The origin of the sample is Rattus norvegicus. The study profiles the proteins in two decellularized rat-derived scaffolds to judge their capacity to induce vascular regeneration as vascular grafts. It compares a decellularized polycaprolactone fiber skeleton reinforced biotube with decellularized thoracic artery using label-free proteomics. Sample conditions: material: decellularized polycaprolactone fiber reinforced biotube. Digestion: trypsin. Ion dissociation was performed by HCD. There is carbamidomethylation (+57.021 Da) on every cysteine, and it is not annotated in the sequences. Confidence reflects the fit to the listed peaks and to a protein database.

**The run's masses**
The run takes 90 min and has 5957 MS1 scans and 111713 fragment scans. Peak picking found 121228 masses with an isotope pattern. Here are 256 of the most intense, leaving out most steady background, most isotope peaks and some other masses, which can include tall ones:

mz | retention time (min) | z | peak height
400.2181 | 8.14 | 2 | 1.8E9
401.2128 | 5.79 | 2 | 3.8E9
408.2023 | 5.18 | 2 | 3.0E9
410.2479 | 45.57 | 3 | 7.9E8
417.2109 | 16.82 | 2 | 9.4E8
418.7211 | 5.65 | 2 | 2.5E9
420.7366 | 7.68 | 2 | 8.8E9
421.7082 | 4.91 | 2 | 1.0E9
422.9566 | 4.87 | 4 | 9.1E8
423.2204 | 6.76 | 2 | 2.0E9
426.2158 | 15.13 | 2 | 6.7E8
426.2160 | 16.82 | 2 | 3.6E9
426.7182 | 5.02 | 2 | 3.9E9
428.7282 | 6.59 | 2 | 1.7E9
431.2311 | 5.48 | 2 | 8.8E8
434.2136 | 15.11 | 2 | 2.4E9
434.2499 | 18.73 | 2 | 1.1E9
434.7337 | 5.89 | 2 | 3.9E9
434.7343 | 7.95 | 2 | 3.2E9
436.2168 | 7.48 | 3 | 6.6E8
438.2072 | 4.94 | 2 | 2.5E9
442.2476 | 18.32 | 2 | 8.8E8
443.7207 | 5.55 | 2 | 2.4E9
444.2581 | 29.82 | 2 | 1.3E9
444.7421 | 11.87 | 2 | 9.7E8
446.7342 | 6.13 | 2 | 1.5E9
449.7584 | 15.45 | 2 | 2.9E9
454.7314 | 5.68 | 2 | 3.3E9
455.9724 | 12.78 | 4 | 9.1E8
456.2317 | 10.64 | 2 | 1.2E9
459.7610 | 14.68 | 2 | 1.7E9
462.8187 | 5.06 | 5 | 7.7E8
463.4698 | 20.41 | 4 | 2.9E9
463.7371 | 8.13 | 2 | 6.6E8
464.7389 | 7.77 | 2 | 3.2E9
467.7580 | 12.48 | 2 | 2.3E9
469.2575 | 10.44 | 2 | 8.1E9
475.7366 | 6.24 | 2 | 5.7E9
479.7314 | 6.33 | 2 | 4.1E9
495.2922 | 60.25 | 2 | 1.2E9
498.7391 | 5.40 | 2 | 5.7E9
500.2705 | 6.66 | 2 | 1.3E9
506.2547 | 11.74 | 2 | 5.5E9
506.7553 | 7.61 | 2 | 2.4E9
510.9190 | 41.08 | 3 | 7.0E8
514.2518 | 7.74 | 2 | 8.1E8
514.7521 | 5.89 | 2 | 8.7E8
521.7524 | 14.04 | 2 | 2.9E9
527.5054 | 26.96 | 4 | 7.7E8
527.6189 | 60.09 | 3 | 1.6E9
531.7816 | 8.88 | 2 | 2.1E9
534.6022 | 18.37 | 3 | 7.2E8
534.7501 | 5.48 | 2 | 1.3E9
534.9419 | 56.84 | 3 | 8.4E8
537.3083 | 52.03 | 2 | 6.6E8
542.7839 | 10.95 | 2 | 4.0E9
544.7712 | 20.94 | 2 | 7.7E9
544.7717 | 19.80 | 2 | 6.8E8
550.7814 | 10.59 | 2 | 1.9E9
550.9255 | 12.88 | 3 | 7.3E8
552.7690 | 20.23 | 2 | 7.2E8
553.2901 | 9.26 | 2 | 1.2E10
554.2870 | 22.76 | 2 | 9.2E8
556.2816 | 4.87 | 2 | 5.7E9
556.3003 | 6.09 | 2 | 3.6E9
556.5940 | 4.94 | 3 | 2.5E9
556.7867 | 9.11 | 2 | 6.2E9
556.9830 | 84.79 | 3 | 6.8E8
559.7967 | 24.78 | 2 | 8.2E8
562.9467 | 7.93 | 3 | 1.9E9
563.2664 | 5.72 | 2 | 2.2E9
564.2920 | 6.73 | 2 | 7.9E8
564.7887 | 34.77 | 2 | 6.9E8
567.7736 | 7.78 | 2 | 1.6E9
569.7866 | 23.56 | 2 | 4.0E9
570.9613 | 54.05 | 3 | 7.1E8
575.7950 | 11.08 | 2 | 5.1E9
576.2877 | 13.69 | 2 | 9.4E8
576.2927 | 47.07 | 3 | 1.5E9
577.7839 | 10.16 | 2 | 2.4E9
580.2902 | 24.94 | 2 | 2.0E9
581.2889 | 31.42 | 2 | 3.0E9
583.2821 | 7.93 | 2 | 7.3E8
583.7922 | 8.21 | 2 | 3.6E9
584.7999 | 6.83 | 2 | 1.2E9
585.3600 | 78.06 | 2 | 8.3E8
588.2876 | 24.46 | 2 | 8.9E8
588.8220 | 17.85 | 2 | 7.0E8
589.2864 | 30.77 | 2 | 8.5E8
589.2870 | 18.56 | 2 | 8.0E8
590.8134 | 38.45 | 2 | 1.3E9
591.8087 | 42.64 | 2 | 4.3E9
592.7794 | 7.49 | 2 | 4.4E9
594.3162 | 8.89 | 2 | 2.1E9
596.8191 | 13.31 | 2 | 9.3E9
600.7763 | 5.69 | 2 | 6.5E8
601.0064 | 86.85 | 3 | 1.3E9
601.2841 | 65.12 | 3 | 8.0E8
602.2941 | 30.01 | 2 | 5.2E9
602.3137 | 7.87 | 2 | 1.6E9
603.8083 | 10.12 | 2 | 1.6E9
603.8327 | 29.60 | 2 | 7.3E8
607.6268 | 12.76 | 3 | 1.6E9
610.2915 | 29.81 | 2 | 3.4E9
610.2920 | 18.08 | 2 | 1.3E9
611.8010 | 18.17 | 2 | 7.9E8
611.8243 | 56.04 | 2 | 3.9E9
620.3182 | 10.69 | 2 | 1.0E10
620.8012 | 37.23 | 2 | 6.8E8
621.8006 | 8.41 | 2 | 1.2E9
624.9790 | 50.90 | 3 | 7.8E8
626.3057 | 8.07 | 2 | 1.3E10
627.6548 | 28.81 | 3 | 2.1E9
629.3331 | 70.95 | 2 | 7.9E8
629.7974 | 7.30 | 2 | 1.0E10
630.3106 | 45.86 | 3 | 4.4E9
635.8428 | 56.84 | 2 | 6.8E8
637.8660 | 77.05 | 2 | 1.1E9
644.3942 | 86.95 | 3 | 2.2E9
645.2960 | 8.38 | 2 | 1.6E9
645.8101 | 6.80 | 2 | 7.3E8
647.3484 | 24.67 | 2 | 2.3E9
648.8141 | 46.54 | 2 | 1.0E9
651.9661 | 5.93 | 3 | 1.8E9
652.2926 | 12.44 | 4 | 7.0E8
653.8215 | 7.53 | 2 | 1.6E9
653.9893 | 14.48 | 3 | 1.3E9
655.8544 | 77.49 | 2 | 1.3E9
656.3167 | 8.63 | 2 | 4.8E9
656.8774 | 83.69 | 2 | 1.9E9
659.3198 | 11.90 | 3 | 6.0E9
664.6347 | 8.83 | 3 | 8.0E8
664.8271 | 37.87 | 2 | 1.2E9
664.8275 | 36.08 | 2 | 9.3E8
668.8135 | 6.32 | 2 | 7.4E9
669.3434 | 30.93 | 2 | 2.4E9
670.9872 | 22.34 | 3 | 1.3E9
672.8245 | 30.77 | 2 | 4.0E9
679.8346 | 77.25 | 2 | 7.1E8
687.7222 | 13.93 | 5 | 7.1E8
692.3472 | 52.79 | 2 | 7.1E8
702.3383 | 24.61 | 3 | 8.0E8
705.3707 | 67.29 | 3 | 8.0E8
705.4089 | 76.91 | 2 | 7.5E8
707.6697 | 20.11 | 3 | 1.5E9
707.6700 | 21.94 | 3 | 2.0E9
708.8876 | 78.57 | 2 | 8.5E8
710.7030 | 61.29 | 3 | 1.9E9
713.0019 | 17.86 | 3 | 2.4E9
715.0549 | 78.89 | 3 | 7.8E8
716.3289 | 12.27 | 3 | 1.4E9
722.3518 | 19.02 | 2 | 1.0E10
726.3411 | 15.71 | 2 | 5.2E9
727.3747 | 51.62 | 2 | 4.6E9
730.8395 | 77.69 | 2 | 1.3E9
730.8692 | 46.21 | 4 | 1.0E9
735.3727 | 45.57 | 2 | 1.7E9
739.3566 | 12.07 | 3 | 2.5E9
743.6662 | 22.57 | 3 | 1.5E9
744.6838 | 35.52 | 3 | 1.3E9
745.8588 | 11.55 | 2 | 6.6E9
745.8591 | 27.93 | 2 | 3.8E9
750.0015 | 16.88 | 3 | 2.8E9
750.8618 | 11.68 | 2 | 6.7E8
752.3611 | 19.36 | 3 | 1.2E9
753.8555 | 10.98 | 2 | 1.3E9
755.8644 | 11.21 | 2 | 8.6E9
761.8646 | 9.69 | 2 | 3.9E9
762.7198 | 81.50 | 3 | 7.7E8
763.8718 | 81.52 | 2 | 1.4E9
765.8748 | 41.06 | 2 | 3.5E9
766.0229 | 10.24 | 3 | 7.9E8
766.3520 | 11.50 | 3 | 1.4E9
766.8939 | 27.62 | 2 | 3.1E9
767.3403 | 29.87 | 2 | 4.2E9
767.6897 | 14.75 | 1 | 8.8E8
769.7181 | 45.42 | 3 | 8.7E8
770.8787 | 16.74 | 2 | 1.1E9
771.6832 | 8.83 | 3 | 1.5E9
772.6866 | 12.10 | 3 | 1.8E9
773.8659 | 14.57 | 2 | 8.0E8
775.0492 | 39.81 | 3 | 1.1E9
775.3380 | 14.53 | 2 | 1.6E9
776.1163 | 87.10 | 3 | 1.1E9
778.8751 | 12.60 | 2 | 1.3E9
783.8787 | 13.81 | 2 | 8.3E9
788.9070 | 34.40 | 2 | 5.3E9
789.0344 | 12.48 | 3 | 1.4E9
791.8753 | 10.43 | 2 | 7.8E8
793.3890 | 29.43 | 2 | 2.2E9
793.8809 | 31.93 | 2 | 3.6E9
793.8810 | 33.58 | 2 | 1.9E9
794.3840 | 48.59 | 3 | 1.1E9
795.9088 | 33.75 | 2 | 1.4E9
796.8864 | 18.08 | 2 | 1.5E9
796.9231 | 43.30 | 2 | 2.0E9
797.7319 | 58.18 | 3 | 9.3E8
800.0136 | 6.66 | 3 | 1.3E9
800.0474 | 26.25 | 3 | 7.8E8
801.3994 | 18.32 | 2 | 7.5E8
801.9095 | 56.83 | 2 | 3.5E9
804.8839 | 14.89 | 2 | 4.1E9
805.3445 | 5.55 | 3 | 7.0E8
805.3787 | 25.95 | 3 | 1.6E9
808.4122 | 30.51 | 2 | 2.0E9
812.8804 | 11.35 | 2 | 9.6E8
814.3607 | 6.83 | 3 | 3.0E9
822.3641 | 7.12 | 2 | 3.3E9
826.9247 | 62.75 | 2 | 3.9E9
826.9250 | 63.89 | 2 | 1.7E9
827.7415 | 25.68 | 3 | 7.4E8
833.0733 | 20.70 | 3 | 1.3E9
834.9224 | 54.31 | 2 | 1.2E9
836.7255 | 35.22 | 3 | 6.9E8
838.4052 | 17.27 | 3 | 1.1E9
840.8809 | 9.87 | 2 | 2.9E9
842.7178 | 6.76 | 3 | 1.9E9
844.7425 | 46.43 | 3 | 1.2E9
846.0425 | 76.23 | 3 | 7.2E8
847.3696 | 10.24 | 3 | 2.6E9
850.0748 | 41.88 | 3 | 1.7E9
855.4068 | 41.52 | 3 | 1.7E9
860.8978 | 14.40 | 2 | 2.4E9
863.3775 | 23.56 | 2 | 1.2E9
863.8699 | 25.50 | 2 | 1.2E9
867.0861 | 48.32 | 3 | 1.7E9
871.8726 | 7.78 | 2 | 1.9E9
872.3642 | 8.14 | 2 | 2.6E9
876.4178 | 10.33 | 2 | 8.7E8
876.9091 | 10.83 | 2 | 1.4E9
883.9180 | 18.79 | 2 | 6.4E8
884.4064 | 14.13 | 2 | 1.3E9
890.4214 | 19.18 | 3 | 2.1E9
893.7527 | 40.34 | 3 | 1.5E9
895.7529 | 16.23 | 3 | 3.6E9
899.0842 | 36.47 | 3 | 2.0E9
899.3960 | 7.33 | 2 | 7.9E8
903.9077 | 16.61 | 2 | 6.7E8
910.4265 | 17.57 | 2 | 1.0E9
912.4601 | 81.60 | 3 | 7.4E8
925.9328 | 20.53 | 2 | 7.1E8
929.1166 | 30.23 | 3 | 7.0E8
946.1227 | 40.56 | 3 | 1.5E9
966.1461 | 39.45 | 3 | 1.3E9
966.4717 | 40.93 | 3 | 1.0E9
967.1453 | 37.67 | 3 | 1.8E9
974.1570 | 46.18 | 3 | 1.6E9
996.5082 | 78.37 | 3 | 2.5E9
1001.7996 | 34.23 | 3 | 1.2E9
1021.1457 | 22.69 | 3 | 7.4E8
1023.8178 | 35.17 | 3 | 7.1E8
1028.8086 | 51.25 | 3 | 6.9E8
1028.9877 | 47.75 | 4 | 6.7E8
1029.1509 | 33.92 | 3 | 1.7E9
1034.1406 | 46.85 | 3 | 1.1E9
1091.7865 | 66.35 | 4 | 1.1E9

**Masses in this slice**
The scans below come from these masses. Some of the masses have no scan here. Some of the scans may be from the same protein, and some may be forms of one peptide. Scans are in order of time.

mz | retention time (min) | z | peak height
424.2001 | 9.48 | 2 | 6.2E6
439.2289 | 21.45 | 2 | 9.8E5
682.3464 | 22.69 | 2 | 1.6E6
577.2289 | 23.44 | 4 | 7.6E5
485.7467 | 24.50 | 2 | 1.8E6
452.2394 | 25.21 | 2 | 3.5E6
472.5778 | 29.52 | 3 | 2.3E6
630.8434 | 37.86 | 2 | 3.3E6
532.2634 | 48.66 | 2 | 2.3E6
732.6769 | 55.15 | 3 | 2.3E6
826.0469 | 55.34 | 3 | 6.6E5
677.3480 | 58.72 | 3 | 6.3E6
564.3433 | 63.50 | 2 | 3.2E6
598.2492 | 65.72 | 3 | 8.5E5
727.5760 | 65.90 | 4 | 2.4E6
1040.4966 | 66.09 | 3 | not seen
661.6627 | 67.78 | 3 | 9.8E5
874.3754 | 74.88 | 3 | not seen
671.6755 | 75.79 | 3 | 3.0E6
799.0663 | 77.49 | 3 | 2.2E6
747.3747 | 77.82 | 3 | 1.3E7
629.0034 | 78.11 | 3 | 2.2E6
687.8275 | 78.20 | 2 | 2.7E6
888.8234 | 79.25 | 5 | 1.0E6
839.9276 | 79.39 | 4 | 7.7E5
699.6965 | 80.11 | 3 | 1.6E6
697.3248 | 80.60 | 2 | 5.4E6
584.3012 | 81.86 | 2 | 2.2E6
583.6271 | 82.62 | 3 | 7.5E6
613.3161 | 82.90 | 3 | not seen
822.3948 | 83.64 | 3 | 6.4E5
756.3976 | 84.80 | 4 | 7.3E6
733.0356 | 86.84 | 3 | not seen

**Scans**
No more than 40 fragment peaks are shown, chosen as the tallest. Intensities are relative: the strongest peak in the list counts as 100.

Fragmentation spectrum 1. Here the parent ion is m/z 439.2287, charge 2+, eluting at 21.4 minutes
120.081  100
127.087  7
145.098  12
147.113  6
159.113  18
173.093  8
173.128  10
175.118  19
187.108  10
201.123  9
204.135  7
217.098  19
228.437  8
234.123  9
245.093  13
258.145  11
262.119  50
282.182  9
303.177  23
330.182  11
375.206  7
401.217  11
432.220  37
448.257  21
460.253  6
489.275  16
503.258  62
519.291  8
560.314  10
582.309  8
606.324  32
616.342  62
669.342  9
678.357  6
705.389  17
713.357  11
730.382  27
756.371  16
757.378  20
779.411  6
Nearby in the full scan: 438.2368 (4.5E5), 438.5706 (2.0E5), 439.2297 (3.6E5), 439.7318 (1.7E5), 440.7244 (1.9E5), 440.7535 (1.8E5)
Peaks accounted for: F immonium 120.081, y1 175.118, a2 234.123, b2-NH3 245.093, b2 262.119, y3 303.177, b3 375.206, y4 432.220, y5 503.258, y6 616.342, y7-NH3 713.357, y7 730.382
Top candidate: FNLAEGAR [99%]
From: Laminin subunit alpha-5 (Lama5, F1MAN8)

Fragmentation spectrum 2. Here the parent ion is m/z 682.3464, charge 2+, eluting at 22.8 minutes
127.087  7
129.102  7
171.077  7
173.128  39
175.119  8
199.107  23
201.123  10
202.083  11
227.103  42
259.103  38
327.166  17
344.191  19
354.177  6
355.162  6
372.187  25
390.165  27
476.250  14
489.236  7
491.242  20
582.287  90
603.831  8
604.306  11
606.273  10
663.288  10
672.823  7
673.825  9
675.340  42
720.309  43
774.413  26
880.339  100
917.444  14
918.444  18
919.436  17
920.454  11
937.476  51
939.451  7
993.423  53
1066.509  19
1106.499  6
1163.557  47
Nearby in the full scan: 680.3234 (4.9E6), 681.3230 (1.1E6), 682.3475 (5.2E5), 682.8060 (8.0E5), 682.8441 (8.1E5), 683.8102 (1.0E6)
Peaks accounted for: y1-H2O 129.102, a2 173.128, b2 201.123, int GSG 202.083, int PEY 390.165, y5 476.250, int PEYV 489.236, y11++ 582.287, y6 604.306, parent-NH3++ 673.825, y7 675.340, y8 774.413, y9-NH3 920.454, y9 937.476, y10 1066.509, y11 1163.557
Top candidate: SIPEYVAQGSGQK [99%]
From: Hexokinase-3 (Hk3, P27926)

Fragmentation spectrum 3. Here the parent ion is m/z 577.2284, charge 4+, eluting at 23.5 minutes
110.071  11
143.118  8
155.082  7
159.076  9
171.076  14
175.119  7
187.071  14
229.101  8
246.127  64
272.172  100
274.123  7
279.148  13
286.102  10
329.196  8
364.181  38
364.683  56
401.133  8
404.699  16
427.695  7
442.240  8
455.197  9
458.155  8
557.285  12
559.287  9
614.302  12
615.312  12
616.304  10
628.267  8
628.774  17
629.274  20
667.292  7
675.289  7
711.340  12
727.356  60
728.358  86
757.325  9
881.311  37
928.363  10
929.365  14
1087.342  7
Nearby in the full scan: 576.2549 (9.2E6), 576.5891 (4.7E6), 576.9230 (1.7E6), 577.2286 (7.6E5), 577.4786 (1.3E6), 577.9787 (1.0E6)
Peaks accounted for: H immonium 110.071, y1 175.119, a2 246.127, y2 272.172, b2 274.123, int PGYHGY 675.289
Top candidate: CLPGYHGYPDCHACACDPR [60%]
From: Laminin subunit alpha-5 (Lama5, F1MAN8), if the peptide is right

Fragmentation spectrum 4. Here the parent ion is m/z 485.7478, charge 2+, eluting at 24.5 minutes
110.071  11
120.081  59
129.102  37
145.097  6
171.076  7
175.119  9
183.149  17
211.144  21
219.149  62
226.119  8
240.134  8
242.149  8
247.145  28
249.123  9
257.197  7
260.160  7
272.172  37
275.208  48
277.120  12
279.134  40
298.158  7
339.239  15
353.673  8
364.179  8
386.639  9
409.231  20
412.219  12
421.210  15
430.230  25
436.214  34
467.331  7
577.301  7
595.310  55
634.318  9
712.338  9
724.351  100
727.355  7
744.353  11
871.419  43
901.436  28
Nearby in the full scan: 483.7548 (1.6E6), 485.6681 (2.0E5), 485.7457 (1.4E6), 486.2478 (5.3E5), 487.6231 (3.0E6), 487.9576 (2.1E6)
Peaks accounted for: H immonium 110.071, F immonium 120.081, y1 175.119, a2 219.149, b2 247.145, int FE-CO 249.123, y2 272.172, int FE 277.120, y4++ 298.158, y5-H2O++ 353.673, y3 409.231, y6++ 436.214, y4-H2O 577.301, y4 595.310, y5 724.351, y6 871.419
Top candidate: VFEWHPR [99%]
From: Hexokinase-3 (Hk3, P27926)

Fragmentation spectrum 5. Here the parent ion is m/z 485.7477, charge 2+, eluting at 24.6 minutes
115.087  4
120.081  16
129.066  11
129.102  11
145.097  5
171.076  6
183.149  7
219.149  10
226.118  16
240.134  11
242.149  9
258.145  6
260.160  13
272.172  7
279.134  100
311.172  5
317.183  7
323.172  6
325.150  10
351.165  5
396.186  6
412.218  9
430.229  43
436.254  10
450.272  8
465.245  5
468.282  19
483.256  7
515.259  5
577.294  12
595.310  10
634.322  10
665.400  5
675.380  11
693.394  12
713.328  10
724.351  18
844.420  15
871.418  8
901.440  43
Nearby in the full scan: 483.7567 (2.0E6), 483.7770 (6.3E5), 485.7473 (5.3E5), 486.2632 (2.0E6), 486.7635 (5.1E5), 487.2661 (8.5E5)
Same precursor as scan 4 and at about the same time. The peaks in common include that scan's y2, y4, y5 and y6.
Peaks accounted for: F immonium 120.081, a2 219.149, y2 272.172, y4 595.310, y5 724.351, y6 871.418
Top candidate: VFEWHPR [90%]
From: Hexokinase-3 (Hk3, P27926)

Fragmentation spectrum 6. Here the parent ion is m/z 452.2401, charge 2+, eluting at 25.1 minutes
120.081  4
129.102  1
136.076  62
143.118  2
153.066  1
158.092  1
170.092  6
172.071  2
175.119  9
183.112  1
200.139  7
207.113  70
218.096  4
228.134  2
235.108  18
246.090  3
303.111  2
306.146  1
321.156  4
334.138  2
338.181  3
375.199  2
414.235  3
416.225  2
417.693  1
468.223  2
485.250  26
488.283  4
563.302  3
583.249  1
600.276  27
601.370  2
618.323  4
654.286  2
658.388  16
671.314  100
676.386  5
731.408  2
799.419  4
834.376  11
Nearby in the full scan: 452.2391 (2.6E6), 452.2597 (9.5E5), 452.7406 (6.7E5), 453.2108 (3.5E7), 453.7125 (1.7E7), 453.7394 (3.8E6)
Peaks accounted for: y1-NH3 158.092, y1 175.119, a2 218.096, b2 246.090, b3 303.111, y3 375.199, y4 488.283, y5 601.370, y6 658.388
Top candidate: NMGLIAER [90%]
From: Anoctamin (Ano6, A0A8I6AA94)
Further peaks fit a co-eluting peptide: AYADFYR (2+, m/z 453.21): b2 235.108, b3 306.146, y2 338.181, y3 485.250, y4 600.276, y5 671.314, y6 834.376

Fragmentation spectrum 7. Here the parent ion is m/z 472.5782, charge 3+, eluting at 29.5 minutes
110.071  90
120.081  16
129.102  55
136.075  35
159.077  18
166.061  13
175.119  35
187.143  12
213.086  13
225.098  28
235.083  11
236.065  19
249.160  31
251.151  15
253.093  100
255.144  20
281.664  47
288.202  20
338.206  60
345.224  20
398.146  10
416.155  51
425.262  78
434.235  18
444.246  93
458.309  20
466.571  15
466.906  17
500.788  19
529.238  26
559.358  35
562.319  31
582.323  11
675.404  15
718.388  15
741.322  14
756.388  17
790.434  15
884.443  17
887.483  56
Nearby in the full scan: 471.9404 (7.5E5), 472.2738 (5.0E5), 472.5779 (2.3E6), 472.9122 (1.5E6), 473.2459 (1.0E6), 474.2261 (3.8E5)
Peaks accounted for: H immonium 110.071, Y immonium 136.075, y1 175.119, int PD 213.086, a2 225.098, b2-H2O 235.083, int LH 251.151, b2 253.093, y4++ 281.664, y2 288.202, y5++ 338.206, b3-H2O 398.146, b3 416.155, y3 425.262, y10+++ 434.235, y7++ 444.246, parent-H2O+++ 466.571, parent-NH3+++ 466.906, y8++ 500.788, b4 529.238, y4 562.319, y9++ 582.323, y5 675.404, b6 741.322, y6 790.434, y7 887.483
Top candidate: DHYLPDLHHIR [99%]
From: Laminin subunit alpha-5 (Lama5, F1MAN8)

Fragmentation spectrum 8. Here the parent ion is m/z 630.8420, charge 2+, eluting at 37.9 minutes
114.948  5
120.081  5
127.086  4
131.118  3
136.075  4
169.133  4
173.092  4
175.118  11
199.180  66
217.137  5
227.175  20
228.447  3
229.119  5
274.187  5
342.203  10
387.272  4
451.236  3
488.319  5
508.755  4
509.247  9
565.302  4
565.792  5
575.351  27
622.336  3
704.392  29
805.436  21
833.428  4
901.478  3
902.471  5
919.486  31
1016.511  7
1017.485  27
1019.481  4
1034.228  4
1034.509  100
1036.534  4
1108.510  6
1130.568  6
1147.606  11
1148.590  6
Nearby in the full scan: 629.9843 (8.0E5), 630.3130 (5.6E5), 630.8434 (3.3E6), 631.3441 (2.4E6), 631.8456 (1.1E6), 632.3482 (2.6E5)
Peaks accounted for: y1 175.118, a2 199.180, b2 227.175, int LD 229.119, y2 274.187, b3 342.203, y3 387.272, y8-H2O++ 451.236, y4 488.319, y9-H2O++ 508.755, y9-NH3++ 509.247, y10-H2O++ 565.302, y10-NH3++ 565.792, y5 575.351, parent-NH3++ 622.336, y6 704.392, y7 805.436, y8-H2O 901.478, y8-NH3 902.471, y8 919.486, y9-H2O 1016.511, y9-NH3 1017.485, y9 1034.509, y10-NH3 1130.568, y10 1147.606
Top candidate: LLDNTESTLVR [99%]
From: Laminin subunit alpha-5 (Lama5, F1MAN8)

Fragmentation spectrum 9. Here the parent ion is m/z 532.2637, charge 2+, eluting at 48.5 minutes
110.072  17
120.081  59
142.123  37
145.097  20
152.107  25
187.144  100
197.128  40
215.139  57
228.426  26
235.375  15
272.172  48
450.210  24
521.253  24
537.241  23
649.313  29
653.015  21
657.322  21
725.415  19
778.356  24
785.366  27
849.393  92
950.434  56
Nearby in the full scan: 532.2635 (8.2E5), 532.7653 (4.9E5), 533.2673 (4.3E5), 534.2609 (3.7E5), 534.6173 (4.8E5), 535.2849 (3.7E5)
Peaks accounted for: H immonium 110.072, F immonium 120.081, a2 187.144, b2-H2O 197.128, b2 215.139, y3 450.210, y4 521.253, y5 649.313, y6 778.356, y7 849.393, y8 950.434
Top candidate: LTAEQAHFF [99%]
From: Laminin subunit alpha-5 (Lama5, F1MAN8)

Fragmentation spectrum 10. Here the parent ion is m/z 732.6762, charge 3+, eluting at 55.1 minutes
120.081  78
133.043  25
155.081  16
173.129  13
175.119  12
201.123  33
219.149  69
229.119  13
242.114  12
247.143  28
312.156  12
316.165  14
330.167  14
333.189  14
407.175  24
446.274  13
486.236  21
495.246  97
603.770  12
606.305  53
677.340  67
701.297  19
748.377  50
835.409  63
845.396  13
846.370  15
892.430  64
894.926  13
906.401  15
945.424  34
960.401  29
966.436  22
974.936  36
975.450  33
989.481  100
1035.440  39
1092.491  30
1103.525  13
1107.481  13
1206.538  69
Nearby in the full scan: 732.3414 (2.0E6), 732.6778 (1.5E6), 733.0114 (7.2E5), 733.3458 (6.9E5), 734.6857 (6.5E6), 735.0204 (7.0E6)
Peaks accounted for: F immonium 120.081, C(cam) immonium 133.043, int PG 155.081, y1 175.119, a2 219.149, int PGS 242.114, b2 247.143, y3-NH3 316.165, y6-H2O++ 330.167, y3 333.189, b3 407.175, y4 446.274, y10-H2O++ 486.236, y10++ 495.246, b11++ 603.770, y5 606.305, y6 677.340, y7 748.377, y8 835.409, y17++ 845.396, y9 892.430, y18++ 894.926, b9 945.424, y19-NH3++ 966.436, y19++ 974.936, y10 989.481, b10 1092.491, y11 1103.525, b11 1206.538
Top candidate: VFCVSSHGAFNPGSAACLASR with an M+1 precursor [99%]
From: Laminin subunit alpha-5 (Lama5, F1MAN8)

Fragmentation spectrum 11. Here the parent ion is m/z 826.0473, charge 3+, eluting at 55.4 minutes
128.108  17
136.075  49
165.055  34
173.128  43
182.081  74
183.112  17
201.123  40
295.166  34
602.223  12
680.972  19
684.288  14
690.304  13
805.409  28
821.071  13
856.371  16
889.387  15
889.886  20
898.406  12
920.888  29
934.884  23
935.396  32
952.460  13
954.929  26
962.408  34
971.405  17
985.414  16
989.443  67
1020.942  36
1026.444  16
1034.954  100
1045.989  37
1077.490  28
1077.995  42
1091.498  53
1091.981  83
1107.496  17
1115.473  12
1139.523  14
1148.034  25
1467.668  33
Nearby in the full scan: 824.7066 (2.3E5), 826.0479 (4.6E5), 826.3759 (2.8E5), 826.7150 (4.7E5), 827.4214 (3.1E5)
Peaks accounted for: Y immonium 136.075, a2 173.128, y1 182.081, b2-H2O 183.112, b2 201.123, y2 295.166, int PTENC 602.223, b17++ 954.929, b8 962.408, b18-NH3++ 1026.444, b18++ 1034.954, b19++ 1091.498, b20-NH3++ 1139.523, b20++ 1148.034, b13 1467.668
Top candidate: VTEACTYHPSALHPTENCLLY [90%]
From: Laminin subunit alpha-5 (Lama5, F1MAN8)

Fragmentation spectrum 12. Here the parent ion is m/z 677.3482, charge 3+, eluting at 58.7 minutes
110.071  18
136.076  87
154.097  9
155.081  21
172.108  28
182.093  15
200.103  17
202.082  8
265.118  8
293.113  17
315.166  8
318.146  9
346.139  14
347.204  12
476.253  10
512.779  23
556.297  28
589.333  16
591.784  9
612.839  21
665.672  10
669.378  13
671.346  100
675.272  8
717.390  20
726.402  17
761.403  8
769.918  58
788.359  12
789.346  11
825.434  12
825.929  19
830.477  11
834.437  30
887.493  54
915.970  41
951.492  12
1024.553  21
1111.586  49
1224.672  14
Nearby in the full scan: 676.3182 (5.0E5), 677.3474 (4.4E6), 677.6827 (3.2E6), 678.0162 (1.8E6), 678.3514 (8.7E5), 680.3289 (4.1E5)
Peaks accounted for: H immonium 110.071, Y immonium 136.076, a2 172.108, b2-H2O 182.093, b2 200.103, int SN 202.082, int YE-CO 265.118, int YE 293.113, int SNL 315.166, b3-NH3 346.139, y3 347.204, y9++ 512.779, y10++ 556.297, y5 589.333, b11-H2O++ 591.784, y11++ 612.839, y12++ 669.378, parent-H2O+++ 671.346, b6-H2O 675.272, y6 717.390, y13++ 726.402, y14-NH3++ 761.403, y14++ 769.918, b7-H2O 788.359, b7-NH3 789.346, y15-H2O++ 825.434, y15-NH3++ 825.929, y7 830.477, y15++ 834.437, y8 887.493, y16++ 915.970, y17++ 951.492, y9 1024.553, y10 1111.586, y11 1224.672
Top candidate: QAYESNLISHGLQLEATR [99%]
From: Anoctamin (Ano6, A0A8I6AA94)

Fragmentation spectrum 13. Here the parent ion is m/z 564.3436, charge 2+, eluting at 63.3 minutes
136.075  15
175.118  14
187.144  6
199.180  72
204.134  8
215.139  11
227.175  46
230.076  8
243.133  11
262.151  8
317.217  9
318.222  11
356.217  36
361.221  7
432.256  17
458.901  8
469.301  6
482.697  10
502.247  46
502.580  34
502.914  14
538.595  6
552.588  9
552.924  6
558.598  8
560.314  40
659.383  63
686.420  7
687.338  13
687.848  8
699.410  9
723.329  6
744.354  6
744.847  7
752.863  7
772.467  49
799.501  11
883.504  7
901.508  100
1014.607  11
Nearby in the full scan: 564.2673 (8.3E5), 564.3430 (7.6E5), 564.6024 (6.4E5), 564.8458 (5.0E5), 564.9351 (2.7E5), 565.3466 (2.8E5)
Peaks accounted for: y1 175.118, a2 199.180, int LE-CO 215.139, b2 227.175, int LE 243.133, y2 262.151, b3 356.217, y3 361.221, y4 432.256, b4 469.301, y5 560.314, y6 659.383, y7 772.467, y8-H2O 883.504, y8 901.508
Top candidate: LLEIVQAVSR [99%]
From: Laminin subunit alpha-5 (Lama5, F1MAN8)

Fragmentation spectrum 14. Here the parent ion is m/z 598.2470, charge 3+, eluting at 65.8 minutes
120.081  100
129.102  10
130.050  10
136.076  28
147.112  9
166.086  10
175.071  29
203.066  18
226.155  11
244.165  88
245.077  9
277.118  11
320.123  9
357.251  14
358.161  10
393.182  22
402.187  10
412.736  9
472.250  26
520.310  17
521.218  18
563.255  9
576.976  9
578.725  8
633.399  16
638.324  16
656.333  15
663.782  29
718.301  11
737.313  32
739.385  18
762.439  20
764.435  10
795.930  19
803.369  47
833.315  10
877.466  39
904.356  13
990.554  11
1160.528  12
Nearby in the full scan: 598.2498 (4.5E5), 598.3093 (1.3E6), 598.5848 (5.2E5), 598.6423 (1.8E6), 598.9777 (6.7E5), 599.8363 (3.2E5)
Peaks accounted for: F immonium 120.081, Y immonium 136.076, b3 320.123, y8++ 521.218, y9++ 578.725, y11++ 663.782, y5 718.301, y12++ 737.313, y6 833.315, y7 904.356
Top candidate: DGFFGLDHADYYGCR [90%]
From: Laminin subunit alpha-5 (Lama5, F1MAN8)
Further peaks fit a co-eluting peptide: DSLRPSM(+15.99)IDELYLPK (3+, m/z 598.31): y1 147.112, b2 203.066, y2 244.165, y3 357.251, b4 472.250, y4 520.310, y5 633.399, b6 656.333, y6 762.439, b7 803.369, y7 877.466, y8 990.554, b10 1160.528

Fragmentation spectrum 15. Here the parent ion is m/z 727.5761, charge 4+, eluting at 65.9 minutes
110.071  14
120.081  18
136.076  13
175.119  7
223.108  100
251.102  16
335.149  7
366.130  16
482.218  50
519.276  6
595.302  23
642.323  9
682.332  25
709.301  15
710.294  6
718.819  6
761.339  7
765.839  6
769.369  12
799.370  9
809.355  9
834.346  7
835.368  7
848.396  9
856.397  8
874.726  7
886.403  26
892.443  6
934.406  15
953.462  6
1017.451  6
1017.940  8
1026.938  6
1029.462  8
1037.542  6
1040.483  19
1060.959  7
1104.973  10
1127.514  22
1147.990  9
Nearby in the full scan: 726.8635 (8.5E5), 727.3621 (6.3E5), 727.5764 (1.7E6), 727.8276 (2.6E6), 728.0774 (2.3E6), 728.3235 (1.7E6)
Peaks accounted for: H immonium 110.071, F immonium 120.081, Y immonium 136.076, y1 175.119, a2 223.108, b2 251.102, y2 335.149, b3 366.130, y3 482.218, y4 595.302, y5 682.332, y20+++ 761.339, y6 769.369, y14++ 799.370, b22+++ 809.355, b14++ 834.346, y7 856.397, y23+++ 886.403, b16++ 934.406, b18-H2O++ 1017.451, b18-NH3++ 1017.940, y18++ 1029.462, y9 1040.483, b19-H2O++ 1060.959, b20-NH3++ 1104.973, y10 1127.514, b21-H2O++ 1147.990
Top candidate: SYDFISHCATQGYHISPSSSSLFCR [99%]
From: Laminin subunit alpha-5 (Lama5, F1MAN8)

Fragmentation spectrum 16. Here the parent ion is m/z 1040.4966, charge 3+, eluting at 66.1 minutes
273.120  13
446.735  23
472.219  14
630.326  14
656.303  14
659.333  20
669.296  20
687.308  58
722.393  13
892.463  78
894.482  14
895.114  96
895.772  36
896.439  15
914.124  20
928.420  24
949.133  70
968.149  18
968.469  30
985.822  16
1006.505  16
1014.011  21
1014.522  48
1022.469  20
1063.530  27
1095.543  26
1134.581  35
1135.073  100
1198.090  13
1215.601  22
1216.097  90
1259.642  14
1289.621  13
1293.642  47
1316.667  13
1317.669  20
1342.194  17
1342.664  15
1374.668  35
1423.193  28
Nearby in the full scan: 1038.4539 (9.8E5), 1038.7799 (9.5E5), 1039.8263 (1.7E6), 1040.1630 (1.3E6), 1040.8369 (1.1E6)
Peaks accounted for: no assignments
Top candidate: no confident match

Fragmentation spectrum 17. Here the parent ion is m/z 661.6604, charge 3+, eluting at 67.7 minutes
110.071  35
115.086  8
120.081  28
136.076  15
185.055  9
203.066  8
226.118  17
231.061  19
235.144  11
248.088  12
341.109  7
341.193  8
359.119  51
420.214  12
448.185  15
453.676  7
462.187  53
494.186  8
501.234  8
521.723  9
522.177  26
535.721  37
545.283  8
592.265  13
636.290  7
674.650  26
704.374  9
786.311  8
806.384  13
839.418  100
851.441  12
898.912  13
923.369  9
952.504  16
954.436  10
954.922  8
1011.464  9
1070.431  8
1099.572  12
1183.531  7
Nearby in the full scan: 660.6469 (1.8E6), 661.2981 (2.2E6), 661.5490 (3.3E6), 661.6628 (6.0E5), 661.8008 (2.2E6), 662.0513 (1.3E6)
Peaks accounted for: H immonium 110.071, F immonium 120.081, b7 704.374, y7 806.384, b8 851.441
Top candidate: AHLPLDGFPSAAGTEALCR [60%]
From: Laminin subunit alpha-5 (Lama5, F1MAN8), if the peptide is right

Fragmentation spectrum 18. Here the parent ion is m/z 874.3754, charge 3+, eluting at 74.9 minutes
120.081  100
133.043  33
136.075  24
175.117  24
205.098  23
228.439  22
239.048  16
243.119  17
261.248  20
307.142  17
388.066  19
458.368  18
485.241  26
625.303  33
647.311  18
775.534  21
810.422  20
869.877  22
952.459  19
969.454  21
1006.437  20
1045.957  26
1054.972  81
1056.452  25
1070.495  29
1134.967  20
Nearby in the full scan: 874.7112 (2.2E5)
Peaks accounted for: no assignments
Top candidate: no reliable match

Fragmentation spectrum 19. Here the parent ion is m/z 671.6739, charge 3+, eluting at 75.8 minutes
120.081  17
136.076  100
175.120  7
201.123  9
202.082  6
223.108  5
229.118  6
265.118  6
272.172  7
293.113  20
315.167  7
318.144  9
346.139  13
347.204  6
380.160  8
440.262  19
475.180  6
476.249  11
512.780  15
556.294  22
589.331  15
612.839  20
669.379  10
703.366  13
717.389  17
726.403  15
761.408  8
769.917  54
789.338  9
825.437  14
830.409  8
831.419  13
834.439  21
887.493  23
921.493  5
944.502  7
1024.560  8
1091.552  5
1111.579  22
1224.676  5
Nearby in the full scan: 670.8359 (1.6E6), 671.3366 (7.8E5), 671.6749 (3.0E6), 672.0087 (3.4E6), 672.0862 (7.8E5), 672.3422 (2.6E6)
Against scan 12, this peptide measures about 17.02 Da lighter. Shared peaks include scan 12's y10, y10++, y11, y11++, y12++, y13++, y14++ and y15++.
Peaks accounted for: Y immonium 136.076, y1 175.120, int IS 201.123, int SN 202.082, int YE-CO 265.118, int YE 293.113, int SNL 315.167, a3 318.144, b3 346.139, y3 347.204, b4 475.180, y4 476.249, y9++ 512.780, y10++ 556.294, y5 589.331, y11++ 612.839, y12++ 669.379, y6 717.389, y13++ 726.403, y14-NH3++ 761.408, y14++ 769.917, b7 789.338, y15-H2O++ 825.437, y15++ 834.439, y8 887.493, y9 1024.560, y10 1111.579, y11 1224.676
Top candidate: (-17.03)-QAYESNLISHGLQLEATR [99%]
From: Anoctamin (Ano6, A0A8I6AA94)

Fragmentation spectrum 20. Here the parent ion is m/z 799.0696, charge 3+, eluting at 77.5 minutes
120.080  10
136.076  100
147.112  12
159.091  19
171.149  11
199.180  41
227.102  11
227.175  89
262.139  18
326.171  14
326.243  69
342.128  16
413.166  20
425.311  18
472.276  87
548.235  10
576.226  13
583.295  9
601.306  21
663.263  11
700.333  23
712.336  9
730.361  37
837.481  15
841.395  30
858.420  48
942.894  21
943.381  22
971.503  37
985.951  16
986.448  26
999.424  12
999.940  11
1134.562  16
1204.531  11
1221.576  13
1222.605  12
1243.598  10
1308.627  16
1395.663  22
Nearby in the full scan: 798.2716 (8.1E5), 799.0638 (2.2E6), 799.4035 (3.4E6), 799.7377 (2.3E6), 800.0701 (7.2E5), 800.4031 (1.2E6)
Peaks accounted for: Y immonium 136.076, y1 147.112, a2 199.180, int PE 227.102, b2 227.175, y2 262.139, int VPE 326.171, b3 326.243, int PED 342.128, int PEDA 413.166, b4 425.311, y4 472.276, int PEDAY 576.226, int PEDAYS 663.263, y6 730.361, y7-NH3 841.395, y7 858.420, y8 971.503, y17++ 985.951, y17++ M+1 986.448, y9 1134.562, y11 1308.627, y12 1395.663
Top candidate: ILVVPEDAYSSSYLQEEPLDK [99%]
From: Laminin subunit alpha-5 (Lama5, F1MAN8)

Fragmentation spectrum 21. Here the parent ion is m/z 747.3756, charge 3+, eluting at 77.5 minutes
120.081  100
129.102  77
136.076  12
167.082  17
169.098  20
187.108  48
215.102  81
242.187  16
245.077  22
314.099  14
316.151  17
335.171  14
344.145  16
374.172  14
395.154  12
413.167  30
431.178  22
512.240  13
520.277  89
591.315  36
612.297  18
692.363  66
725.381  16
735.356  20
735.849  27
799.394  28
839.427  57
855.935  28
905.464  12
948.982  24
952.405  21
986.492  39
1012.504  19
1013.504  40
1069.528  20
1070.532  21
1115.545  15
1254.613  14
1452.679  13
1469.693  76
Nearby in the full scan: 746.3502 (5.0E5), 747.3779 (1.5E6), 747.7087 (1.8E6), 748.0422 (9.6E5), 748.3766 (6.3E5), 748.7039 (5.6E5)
Peaks accounted for: F immonium 120.081, y1-H2O 129.102, int AP 169.098, a2 187.108, b2 215.102, int IK 242.187, int N(+0.98)E 245.077, a3 316.151, b3 344.145, int PFE 374.172, b4-H2O 413.167, b4 431.178, b5-H2O 512.240, y4 520.277, y5 591.315, y6 692.363, y12++ 735.356, y13++ 799.394, y7 839.427, y14++ 855.935, y15++ 905.464, y16++ 948.982, y8 986.492, y17++ 1013.504, y9 1115.545, b11 1254.613, y12-NH3 1452.679, y12 1469.693
Top candidate: VN(+0.98)ESVIKPEQEFFTAPFEK [85%]
From: Anoctamin (Ano6, A0A8I6AA94)

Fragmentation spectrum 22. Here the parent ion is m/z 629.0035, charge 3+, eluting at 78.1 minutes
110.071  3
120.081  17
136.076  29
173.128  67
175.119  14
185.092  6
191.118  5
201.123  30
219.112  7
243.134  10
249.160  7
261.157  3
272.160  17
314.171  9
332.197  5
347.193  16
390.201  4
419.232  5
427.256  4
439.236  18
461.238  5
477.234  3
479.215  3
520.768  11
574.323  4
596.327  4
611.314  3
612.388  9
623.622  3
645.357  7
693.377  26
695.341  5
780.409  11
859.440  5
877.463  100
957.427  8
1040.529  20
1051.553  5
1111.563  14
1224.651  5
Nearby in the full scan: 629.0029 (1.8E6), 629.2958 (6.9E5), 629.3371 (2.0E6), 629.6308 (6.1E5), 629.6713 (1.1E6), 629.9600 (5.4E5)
Peaks accounted for: H immonium 110.071, F immonium 120.081, Y immonium 136.076, a2 173.128, y1 175.119, int PS 185.092, int AF-CO 191.118, b2 201.123, int AF 219.112, int LE 243.134, b3 272.160, int ELA 314.171, int IAF 332.197, y6++ 347.193, int FLE 390.201, b4 419.232, int LELA 427.256, y8++ 439.236, int AFLE 461.238, int ELAY 477.234, y9++ 520.768, y5 596.327, y6 693.377, y7 780.409, y8 877.463, y9 1040.529, y10 1111.563, y11 1224.651
Top candidate: SIAFLELAYPSPGQVHR [99%]
From: Laminin subunit alpha-5 (Lama5, F1MAN8)

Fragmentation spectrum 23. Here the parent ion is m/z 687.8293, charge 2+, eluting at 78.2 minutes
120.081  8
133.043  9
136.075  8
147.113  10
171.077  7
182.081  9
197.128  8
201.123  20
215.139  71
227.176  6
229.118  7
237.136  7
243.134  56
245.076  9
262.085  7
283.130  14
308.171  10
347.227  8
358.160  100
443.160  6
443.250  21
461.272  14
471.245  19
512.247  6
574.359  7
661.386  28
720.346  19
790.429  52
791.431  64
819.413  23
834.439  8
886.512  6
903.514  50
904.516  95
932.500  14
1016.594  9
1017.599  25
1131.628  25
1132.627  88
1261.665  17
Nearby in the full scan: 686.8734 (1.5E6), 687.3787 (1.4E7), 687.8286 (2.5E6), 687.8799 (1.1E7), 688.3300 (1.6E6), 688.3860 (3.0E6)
Peaks accounted for: C(cam) immonium 133.043, Y immonium 136.075, y1 182.081, b2 237.136, y2 283.130, b3 308.171, y3 443.160, b6 720.346, b7 819.413, b8 932.500
Top candidate: VHAPWEVLCTY [90%]
From: Anoctamin (Ano6, A0A8I6AA94)

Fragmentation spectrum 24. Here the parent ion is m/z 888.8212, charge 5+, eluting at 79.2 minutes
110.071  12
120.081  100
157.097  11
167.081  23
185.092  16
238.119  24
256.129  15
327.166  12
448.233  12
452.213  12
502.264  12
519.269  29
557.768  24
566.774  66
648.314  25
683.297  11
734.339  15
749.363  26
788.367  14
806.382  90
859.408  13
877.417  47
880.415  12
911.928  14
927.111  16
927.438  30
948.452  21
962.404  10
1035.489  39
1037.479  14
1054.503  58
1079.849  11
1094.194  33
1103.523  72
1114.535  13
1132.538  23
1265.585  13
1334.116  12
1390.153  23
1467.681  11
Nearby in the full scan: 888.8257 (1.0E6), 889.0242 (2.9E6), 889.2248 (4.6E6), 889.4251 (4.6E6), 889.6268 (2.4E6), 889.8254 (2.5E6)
Peaks accounted for: H immonium 110.071, F immonium 120.081, int PS-CO 157.097, int PS-H2O 167.081, int PS 185.092, int PSA-H2O 238.119, int PSA 256.129, int PSAA 327.166, y3 448.233, y4 519.269, y11-H2O++ 557.768, y11++ 566.774, y5 648.314, b13++ 734.339, y6 749.363, y7-H2O 788.367, y7 806.382, y8-H2O 859.408, y8 877.417, b24+++ 927.111, b24+++ M+1 927.438, y9 948.452, b8 962.404, y10 1035.489, b28+++ 1054.503, b29+++ 1103.523, y11-H2O 1114.535, y11 1132.538, b24++ 1390.153, b13 1467.681
Top candidate: VTEACTYHPSALHPTENCLLYAHLPLDGFPSAAGTEALCR [90%]
From: Laminin subunit alpha-5 (Lama5, F1MAN8)

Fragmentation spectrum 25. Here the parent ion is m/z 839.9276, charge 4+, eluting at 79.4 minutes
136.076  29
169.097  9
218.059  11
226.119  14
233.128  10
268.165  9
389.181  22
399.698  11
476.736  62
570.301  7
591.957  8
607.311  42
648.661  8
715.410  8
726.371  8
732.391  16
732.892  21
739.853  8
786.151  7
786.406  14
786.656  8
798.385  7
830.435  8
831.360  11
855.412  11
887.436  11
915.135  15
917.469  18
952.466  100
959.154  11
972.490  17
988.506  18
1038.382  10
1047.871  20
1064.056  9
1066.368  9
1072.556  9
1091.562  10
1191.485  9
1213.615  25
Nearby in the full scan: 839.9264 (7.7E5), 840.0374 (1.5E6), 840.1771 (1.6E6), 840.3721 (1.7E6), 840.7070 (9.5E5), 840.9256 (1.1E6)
Peaks accounted for: b17+++ 591.957, y11++ 607.311, b19+++ 648.661, y6 715.410, y7 830.435, b8 831.360, b17++ 887.436, y8 917.469, b19++ 972.490, y9 988.506, b21++ 1072.556, y11 1213.615
Top candidate: M(+15.99)EDPATGIAHVHTVLQGLGLSPQASDAELVQR [90%]
From: Hexokinase-3 (Hk3, P27926)

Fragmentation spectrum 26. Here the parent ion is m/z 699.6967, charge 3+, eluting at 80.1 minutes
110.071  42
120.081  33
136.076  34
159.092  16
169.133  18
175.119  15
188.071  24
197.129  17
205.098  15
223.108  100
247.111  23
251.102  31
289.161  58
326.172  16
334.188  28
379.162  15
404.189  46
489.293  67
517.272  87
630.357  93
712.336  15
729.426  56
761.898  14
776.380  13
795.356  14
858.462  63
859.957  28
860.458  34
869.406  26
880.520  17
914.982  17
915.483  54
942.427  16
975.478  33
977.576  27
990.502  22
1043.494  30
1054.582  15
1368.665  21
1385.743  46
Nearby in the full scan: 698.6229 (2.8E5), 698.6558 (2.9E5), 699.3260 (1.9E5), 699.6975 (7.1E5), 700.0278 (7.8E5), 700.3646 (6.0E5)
Peaks accounted for: H immonium 110.071, F immonium 120.081, Y immonium 136.076, int PV-CO 169.133, y1 175.119, int PV 197.129, a2 223.108, b2 251.102, y3 289.161, int PVE 326.172, int PVH 334.188, b3 379.162, y4 404.189, y5 517.272, y6 630.357, b6 712.336, y7 729.426, y14++ 761.898, y8 858.462, y16++ 859.957, y16++ M+1 860.458, y17-H2O++ 914.982, y17-NH3++ 915.483, b9 1043.494, y10 1054.582, b12 1368.665, y13 1385.743
Top candidate: SYQPVHPSFPVEVLIDGGR [99%]
From: Laminin subunit alpha-5 (Lama5, F1MAN8)

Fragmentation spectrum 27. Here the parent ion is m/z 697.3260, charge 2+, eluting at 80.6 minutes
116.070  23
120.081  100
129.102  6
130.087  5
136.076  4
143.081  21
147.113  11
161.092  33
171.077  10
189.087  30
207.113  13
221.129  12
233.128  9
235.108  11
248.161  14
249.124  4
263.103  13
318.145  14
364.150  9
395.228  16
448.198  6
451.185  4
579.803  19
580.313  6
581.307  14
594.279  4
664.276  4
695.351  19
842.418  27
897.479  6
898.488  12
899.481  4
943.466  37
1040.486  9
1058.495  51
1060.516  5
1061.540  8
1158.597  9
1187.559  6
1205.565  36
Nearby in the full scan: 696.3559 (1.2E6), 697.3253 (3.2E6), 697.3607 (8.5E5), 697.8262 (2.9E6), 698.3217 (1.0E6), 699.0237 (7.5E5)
Peaks accounted for: F immonium 120.081, y1-H2O 129.102, y1-NH3 130.087, y1 147.113, a2 161.092, b2-H2O 171.077, b2 189.087, int TF-CO 221.129, int FD-CO 235.108, y2 248.161, int TF 249.124, int FD 263.103, b3-H2O 318.145, int TFD 364.150, y3 395.228, int FNW 448.198, b4 451.185, y4 581.307, y9-H2O++ 594.279, y5 695.351, y6 842.418, y7 943.466, y8-H2O 1040.486, y8 1058.495, y9-H2O 1187.559, y9 1205.565
Top candidate: STFDTFNWFTK [99%]
From: Anoctamin (Ano6, A0A8I6AA94)

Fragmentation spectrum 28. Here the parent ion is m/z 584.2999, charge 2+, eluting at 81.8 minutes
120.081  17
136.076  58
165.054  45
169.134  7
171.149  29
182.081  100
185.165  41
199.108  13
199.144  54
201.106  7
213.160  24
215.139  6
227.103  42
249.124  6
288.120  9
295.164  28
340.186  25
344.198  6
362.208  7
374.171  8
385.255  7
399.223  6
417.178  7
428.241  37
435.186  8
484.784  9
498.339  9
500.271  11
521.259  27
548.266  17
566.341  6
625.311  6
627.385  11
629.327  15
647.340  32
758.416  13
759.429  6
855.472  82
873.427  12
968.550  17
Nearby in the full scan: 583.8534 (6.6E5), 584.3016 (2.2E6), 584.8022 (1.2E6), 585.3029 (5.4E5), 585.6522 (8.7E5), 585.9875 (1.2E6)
Peaks accounted for: F immonium 120.081, Y immonium 136.076, y1 182.081, a2 185.165, int PE-CO 199.108, b2 213.160, int PE 227.103, int TF 249.124, int ADT 288.120, y2 295.164, int PEL 340.186, int FPE 374.171, b4 399.223, int ADTF 435.186, b5 500.271, y4 521.259, b6-H2O 629.327, b6 647.340, b8 873.427
Top candidate: LVADTFPELY [99%]
From: Laminin subunit alpha-5 (Lama5, F1MAN8)

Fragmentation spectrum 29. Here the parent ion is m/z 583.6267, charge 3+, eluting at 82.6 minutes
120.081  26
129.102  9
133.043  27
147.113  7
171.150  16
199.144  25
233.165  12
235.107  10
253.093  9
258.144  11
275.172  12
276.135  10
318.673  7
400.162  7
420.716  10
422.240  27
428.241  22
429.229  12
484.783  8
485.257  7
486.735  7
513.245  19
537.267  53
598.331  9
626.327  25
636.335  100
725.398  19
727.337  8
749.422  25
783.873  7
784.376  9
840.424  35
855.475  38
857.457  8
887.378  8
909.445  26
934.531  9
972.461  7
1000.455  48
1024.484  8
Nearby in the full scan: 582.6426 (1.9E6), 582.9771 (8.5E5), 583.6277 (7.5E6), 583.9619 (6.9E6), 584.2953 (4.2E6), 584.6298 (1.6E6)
Peaks accounted for: F immonium 120.081, y1-H2O 129.102, C(cam) immonium 133.043, y1 147.113, a2 233.165, int DH 253.093, y2-NH3 258.144, y2 275.172, int FQ 276.135, y5++ 318.673, int FDH 400.162, b7++ 420.716, y3 422.240, b4 513.245, y4 537.267, a5 598.331, b5 626.327, y5 636.335, b6 725.398, y6 749.422, b7 840.424, y7 909.445, a8 972.461, b8 1000.455, y8 1024.484
Top candidate: LFDHIVDCIVDFQK [99%]
From: Hexokinase-3 (Hk3, P27926)

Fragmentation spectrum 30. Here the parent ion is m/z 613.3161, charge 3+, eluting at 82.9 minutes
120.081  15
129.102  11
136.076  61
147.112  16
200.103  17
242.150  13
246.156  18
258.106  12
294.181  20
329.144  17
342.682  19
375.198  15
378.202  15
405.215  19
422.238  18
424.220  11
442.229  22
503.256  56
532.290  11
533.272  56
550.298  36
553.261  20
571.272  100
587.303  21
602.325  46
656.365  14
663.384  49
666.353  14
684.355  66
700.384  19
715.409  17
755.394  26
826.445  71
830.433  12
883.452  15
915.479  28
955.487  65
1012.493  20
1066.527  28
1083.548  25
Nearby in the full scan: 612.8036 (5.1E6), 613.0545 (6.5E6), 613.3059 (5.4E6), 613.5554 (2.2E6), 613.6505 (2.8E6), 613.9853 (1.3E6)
Peaks accounted for: F immonium 120.081, y1-H2O 129.102, Y immonium 136.076, y1 147.112, int AQ 200.103, int LQ 242.150, int QE 258.106, y2 294.181, b4 329.144, y3-NH3 405.215, y3 422.238, b5-H2O 424.220, b5 442.229, y4-H2O 532.290, y4-NH3 533.272, y4 550.298, b6-H2O 553.261, b6 571.272, a7 656.365, y5 663.384, b7 684.355, b8 755.394, y6 826.445, b9 883.452, y7 955.487, b10 1012.493, y8-NH3 1066.527, y8 1083.548
Top candidate: PSGSLELAQEYLQQFK [99%]
From: Hexokinase-3 (Hk3, P27926)

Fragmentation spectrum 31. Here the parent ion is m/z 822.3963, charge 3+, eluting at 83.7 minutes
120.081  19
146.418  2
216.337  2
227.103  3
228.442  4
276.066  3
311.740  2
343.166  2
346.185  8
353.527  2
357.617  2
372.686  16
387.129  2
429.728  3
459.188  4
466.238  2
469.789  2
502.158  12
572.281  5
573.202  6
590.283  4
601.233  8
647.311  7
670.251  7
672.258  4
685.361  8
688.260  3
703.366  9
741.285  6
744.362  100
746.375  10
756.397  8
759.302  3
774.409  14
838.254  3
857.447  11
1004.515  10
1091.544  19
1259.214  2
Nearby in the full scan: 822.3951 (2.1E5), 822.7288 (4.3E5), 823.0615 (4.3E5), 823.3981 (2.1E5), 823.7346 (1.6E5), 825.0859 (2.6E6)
Peaks accounted for: F immonium 120.081, int PE 227.103, int CD 276.066, y4 346.185, y8++ 372.686, b4-H2O 459.188, int PECD 502.158, b5-H2O 572.281, b5 590.283, y7 647.311, b6-H2O 685.361, int PECDVS 688.260, b6 703.366, y8 744.362, b7-H2O 756.397, b7 774.409, y9 857.447, y10 1004.515, y11 1091.544
Top candidate: ETVM(+15.99)LLAPECDVSFIPSVDGGGR [90%]
From: Hexokinase-3 (Hk3, P27926)

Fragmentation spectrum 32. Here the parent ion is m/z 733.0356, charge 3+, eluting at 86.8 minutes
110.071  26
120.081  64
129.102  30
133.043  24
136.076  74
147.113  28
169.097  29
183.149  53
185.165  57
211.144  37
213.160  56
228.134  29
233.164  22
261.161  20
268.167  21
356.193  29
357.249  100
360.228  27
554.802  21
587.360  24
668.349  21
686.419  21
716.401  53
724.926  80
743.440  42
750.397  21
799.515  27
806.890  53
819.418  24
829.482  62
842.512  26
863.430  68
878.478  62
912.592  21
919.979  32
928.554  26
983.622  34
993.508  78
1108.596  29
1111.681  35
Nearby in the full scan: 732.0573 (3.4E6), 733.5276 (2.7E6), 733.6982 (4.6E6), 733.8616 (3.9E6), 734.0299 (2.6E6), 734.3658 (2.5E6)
Peaks accounted for: H immonium 110.071, y1-H2O 129.102, C(cam) immonium 133.043, Y immonium 136.076, y1 147.113, b7 819.418
Top candidate: VHAPWEVLCTYAEIMHIK [60%]
From: Anoctamin (Ano6, A0A8I6AA94), if the peptide is right

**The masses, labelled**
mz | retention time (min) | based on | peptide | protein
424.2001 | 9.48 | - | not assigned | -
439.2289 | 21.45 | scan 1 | FNLAEGAR | Lama5
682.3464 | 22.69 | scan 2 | SIPEYVAQGSGQK | Hk3
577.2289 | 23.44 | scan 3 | CLPGYHGYPDCHACACDPR (uncertain) | Lama5, if the peptide is right
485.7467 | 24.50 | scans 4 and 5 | VFEWHPR | Hk3
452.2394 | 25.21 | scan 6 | NMGLIAER | Ano6
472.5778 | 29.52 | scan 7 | DHYLPDLHHIR | Lama5
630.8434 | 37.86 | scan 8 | LLDNTESTLVR | Lama5
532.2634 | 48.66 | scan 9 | LTAEQAHFF | Lama5
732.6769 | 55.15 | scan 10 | VFCVSSHGAFNPGSAACLASR with an M+1 precursor | Lama5
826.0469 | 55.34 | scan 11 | VTEACTYHPSALHPTENCLLY | Lama5
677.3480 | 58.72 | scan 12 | QAYESNLISHGLQLEATR | Ano6
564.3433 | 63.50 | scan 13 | LLEIVQAVSR | Lama5
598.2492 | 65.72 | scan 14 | DGFFGLDHADYYGCR | Lama5
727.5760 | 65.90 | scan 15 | SYDFISHCATQGYHISPSSSSLFCR | Lama5
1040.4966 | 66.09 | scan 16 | not assigned | -
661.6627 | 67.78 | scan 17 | AHLPLDGFPSAAGTEALCR (uncertain) | Lama5, if the peptide is right
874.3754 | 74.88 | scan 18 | not assigned | -
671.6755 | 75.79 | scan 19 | (-17.03)-QAYESNLISHGLQLEATR | Ano6
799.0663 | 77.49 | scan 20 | ILVVPEDAYSSSYLQEEPLDK | Lama5
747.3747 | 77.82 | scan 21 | VN(+0.98)ESVIKPEQEFFTAPFEK | Ano6
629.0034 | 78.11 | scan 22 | SIAFLELAYPSPGQVHR | Lama5
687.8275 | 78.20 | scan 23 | VHAPWEVLCTY | Ano6
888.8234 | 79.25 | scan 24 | VTEACTYHPSALHPTENCLLYAHLPLDGFPSAAGTEALCR | Lama5
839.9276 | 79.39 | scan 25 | M(+15.99)EDPATGIAHVHTVLQGLGLSPQASDAELVQR | Hk3
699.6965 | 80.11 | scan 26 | SYQPVHPSFPVEVLIDGGR | Lama5
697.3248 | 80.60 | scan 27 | STFDTFNWFTK | Ano6
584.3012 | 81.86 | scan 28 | LVADTFPELY | Lama5
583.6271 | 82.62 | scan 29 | LFDHIVDCIVDFQK | Hk3
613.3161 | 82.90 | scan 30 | PSGSLELAQEYLQQFK | Hk3
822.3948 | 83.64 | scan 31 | ETVM(+15.99)LLAPECDVSFIPSVDGGGR | Hk3
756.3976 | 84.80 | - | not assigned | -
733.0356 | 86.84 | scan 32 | VHAPWEVLCTYAEIMHIK (uncertain) | Ano6, if the peptide is right

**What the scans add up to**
- Scans 1, 7, 8, 9, 10, 11, 13, 14, 15, 20, 22, 24, 26 and 28: 14 peptides of Laminin subunit alpha-5 (Lama5, F1MAN8). These scans cover residues 54-61, 817-831, 869-879, 1031-1070, 1179-1187, 1208-1228, 1309-1327, 1380-1425, 1684-1693, 1743-1759, 2265-2275 and 2279-2288 of its 3713 residues. Scans 3 and 17 may belong here too.
- Scans 2, 4, 5, 25, 29, 30 and 31: 6 peptides of Hexokinase-3 (Hk3, P27926). These scans cover residues 26-41, 355-386, 429-435, 442-464 and 568-594 of its 924 residues.
- Scans 6, 12, 19, 21, 23 and 27: 5 peptides of Anoctamin (Ano6, A0A8I6AA94). These scans cover residues 120-137, 149-159, 178-188, 192-210 and 911-918 of its 932 residues. Scan 32 may belong here too.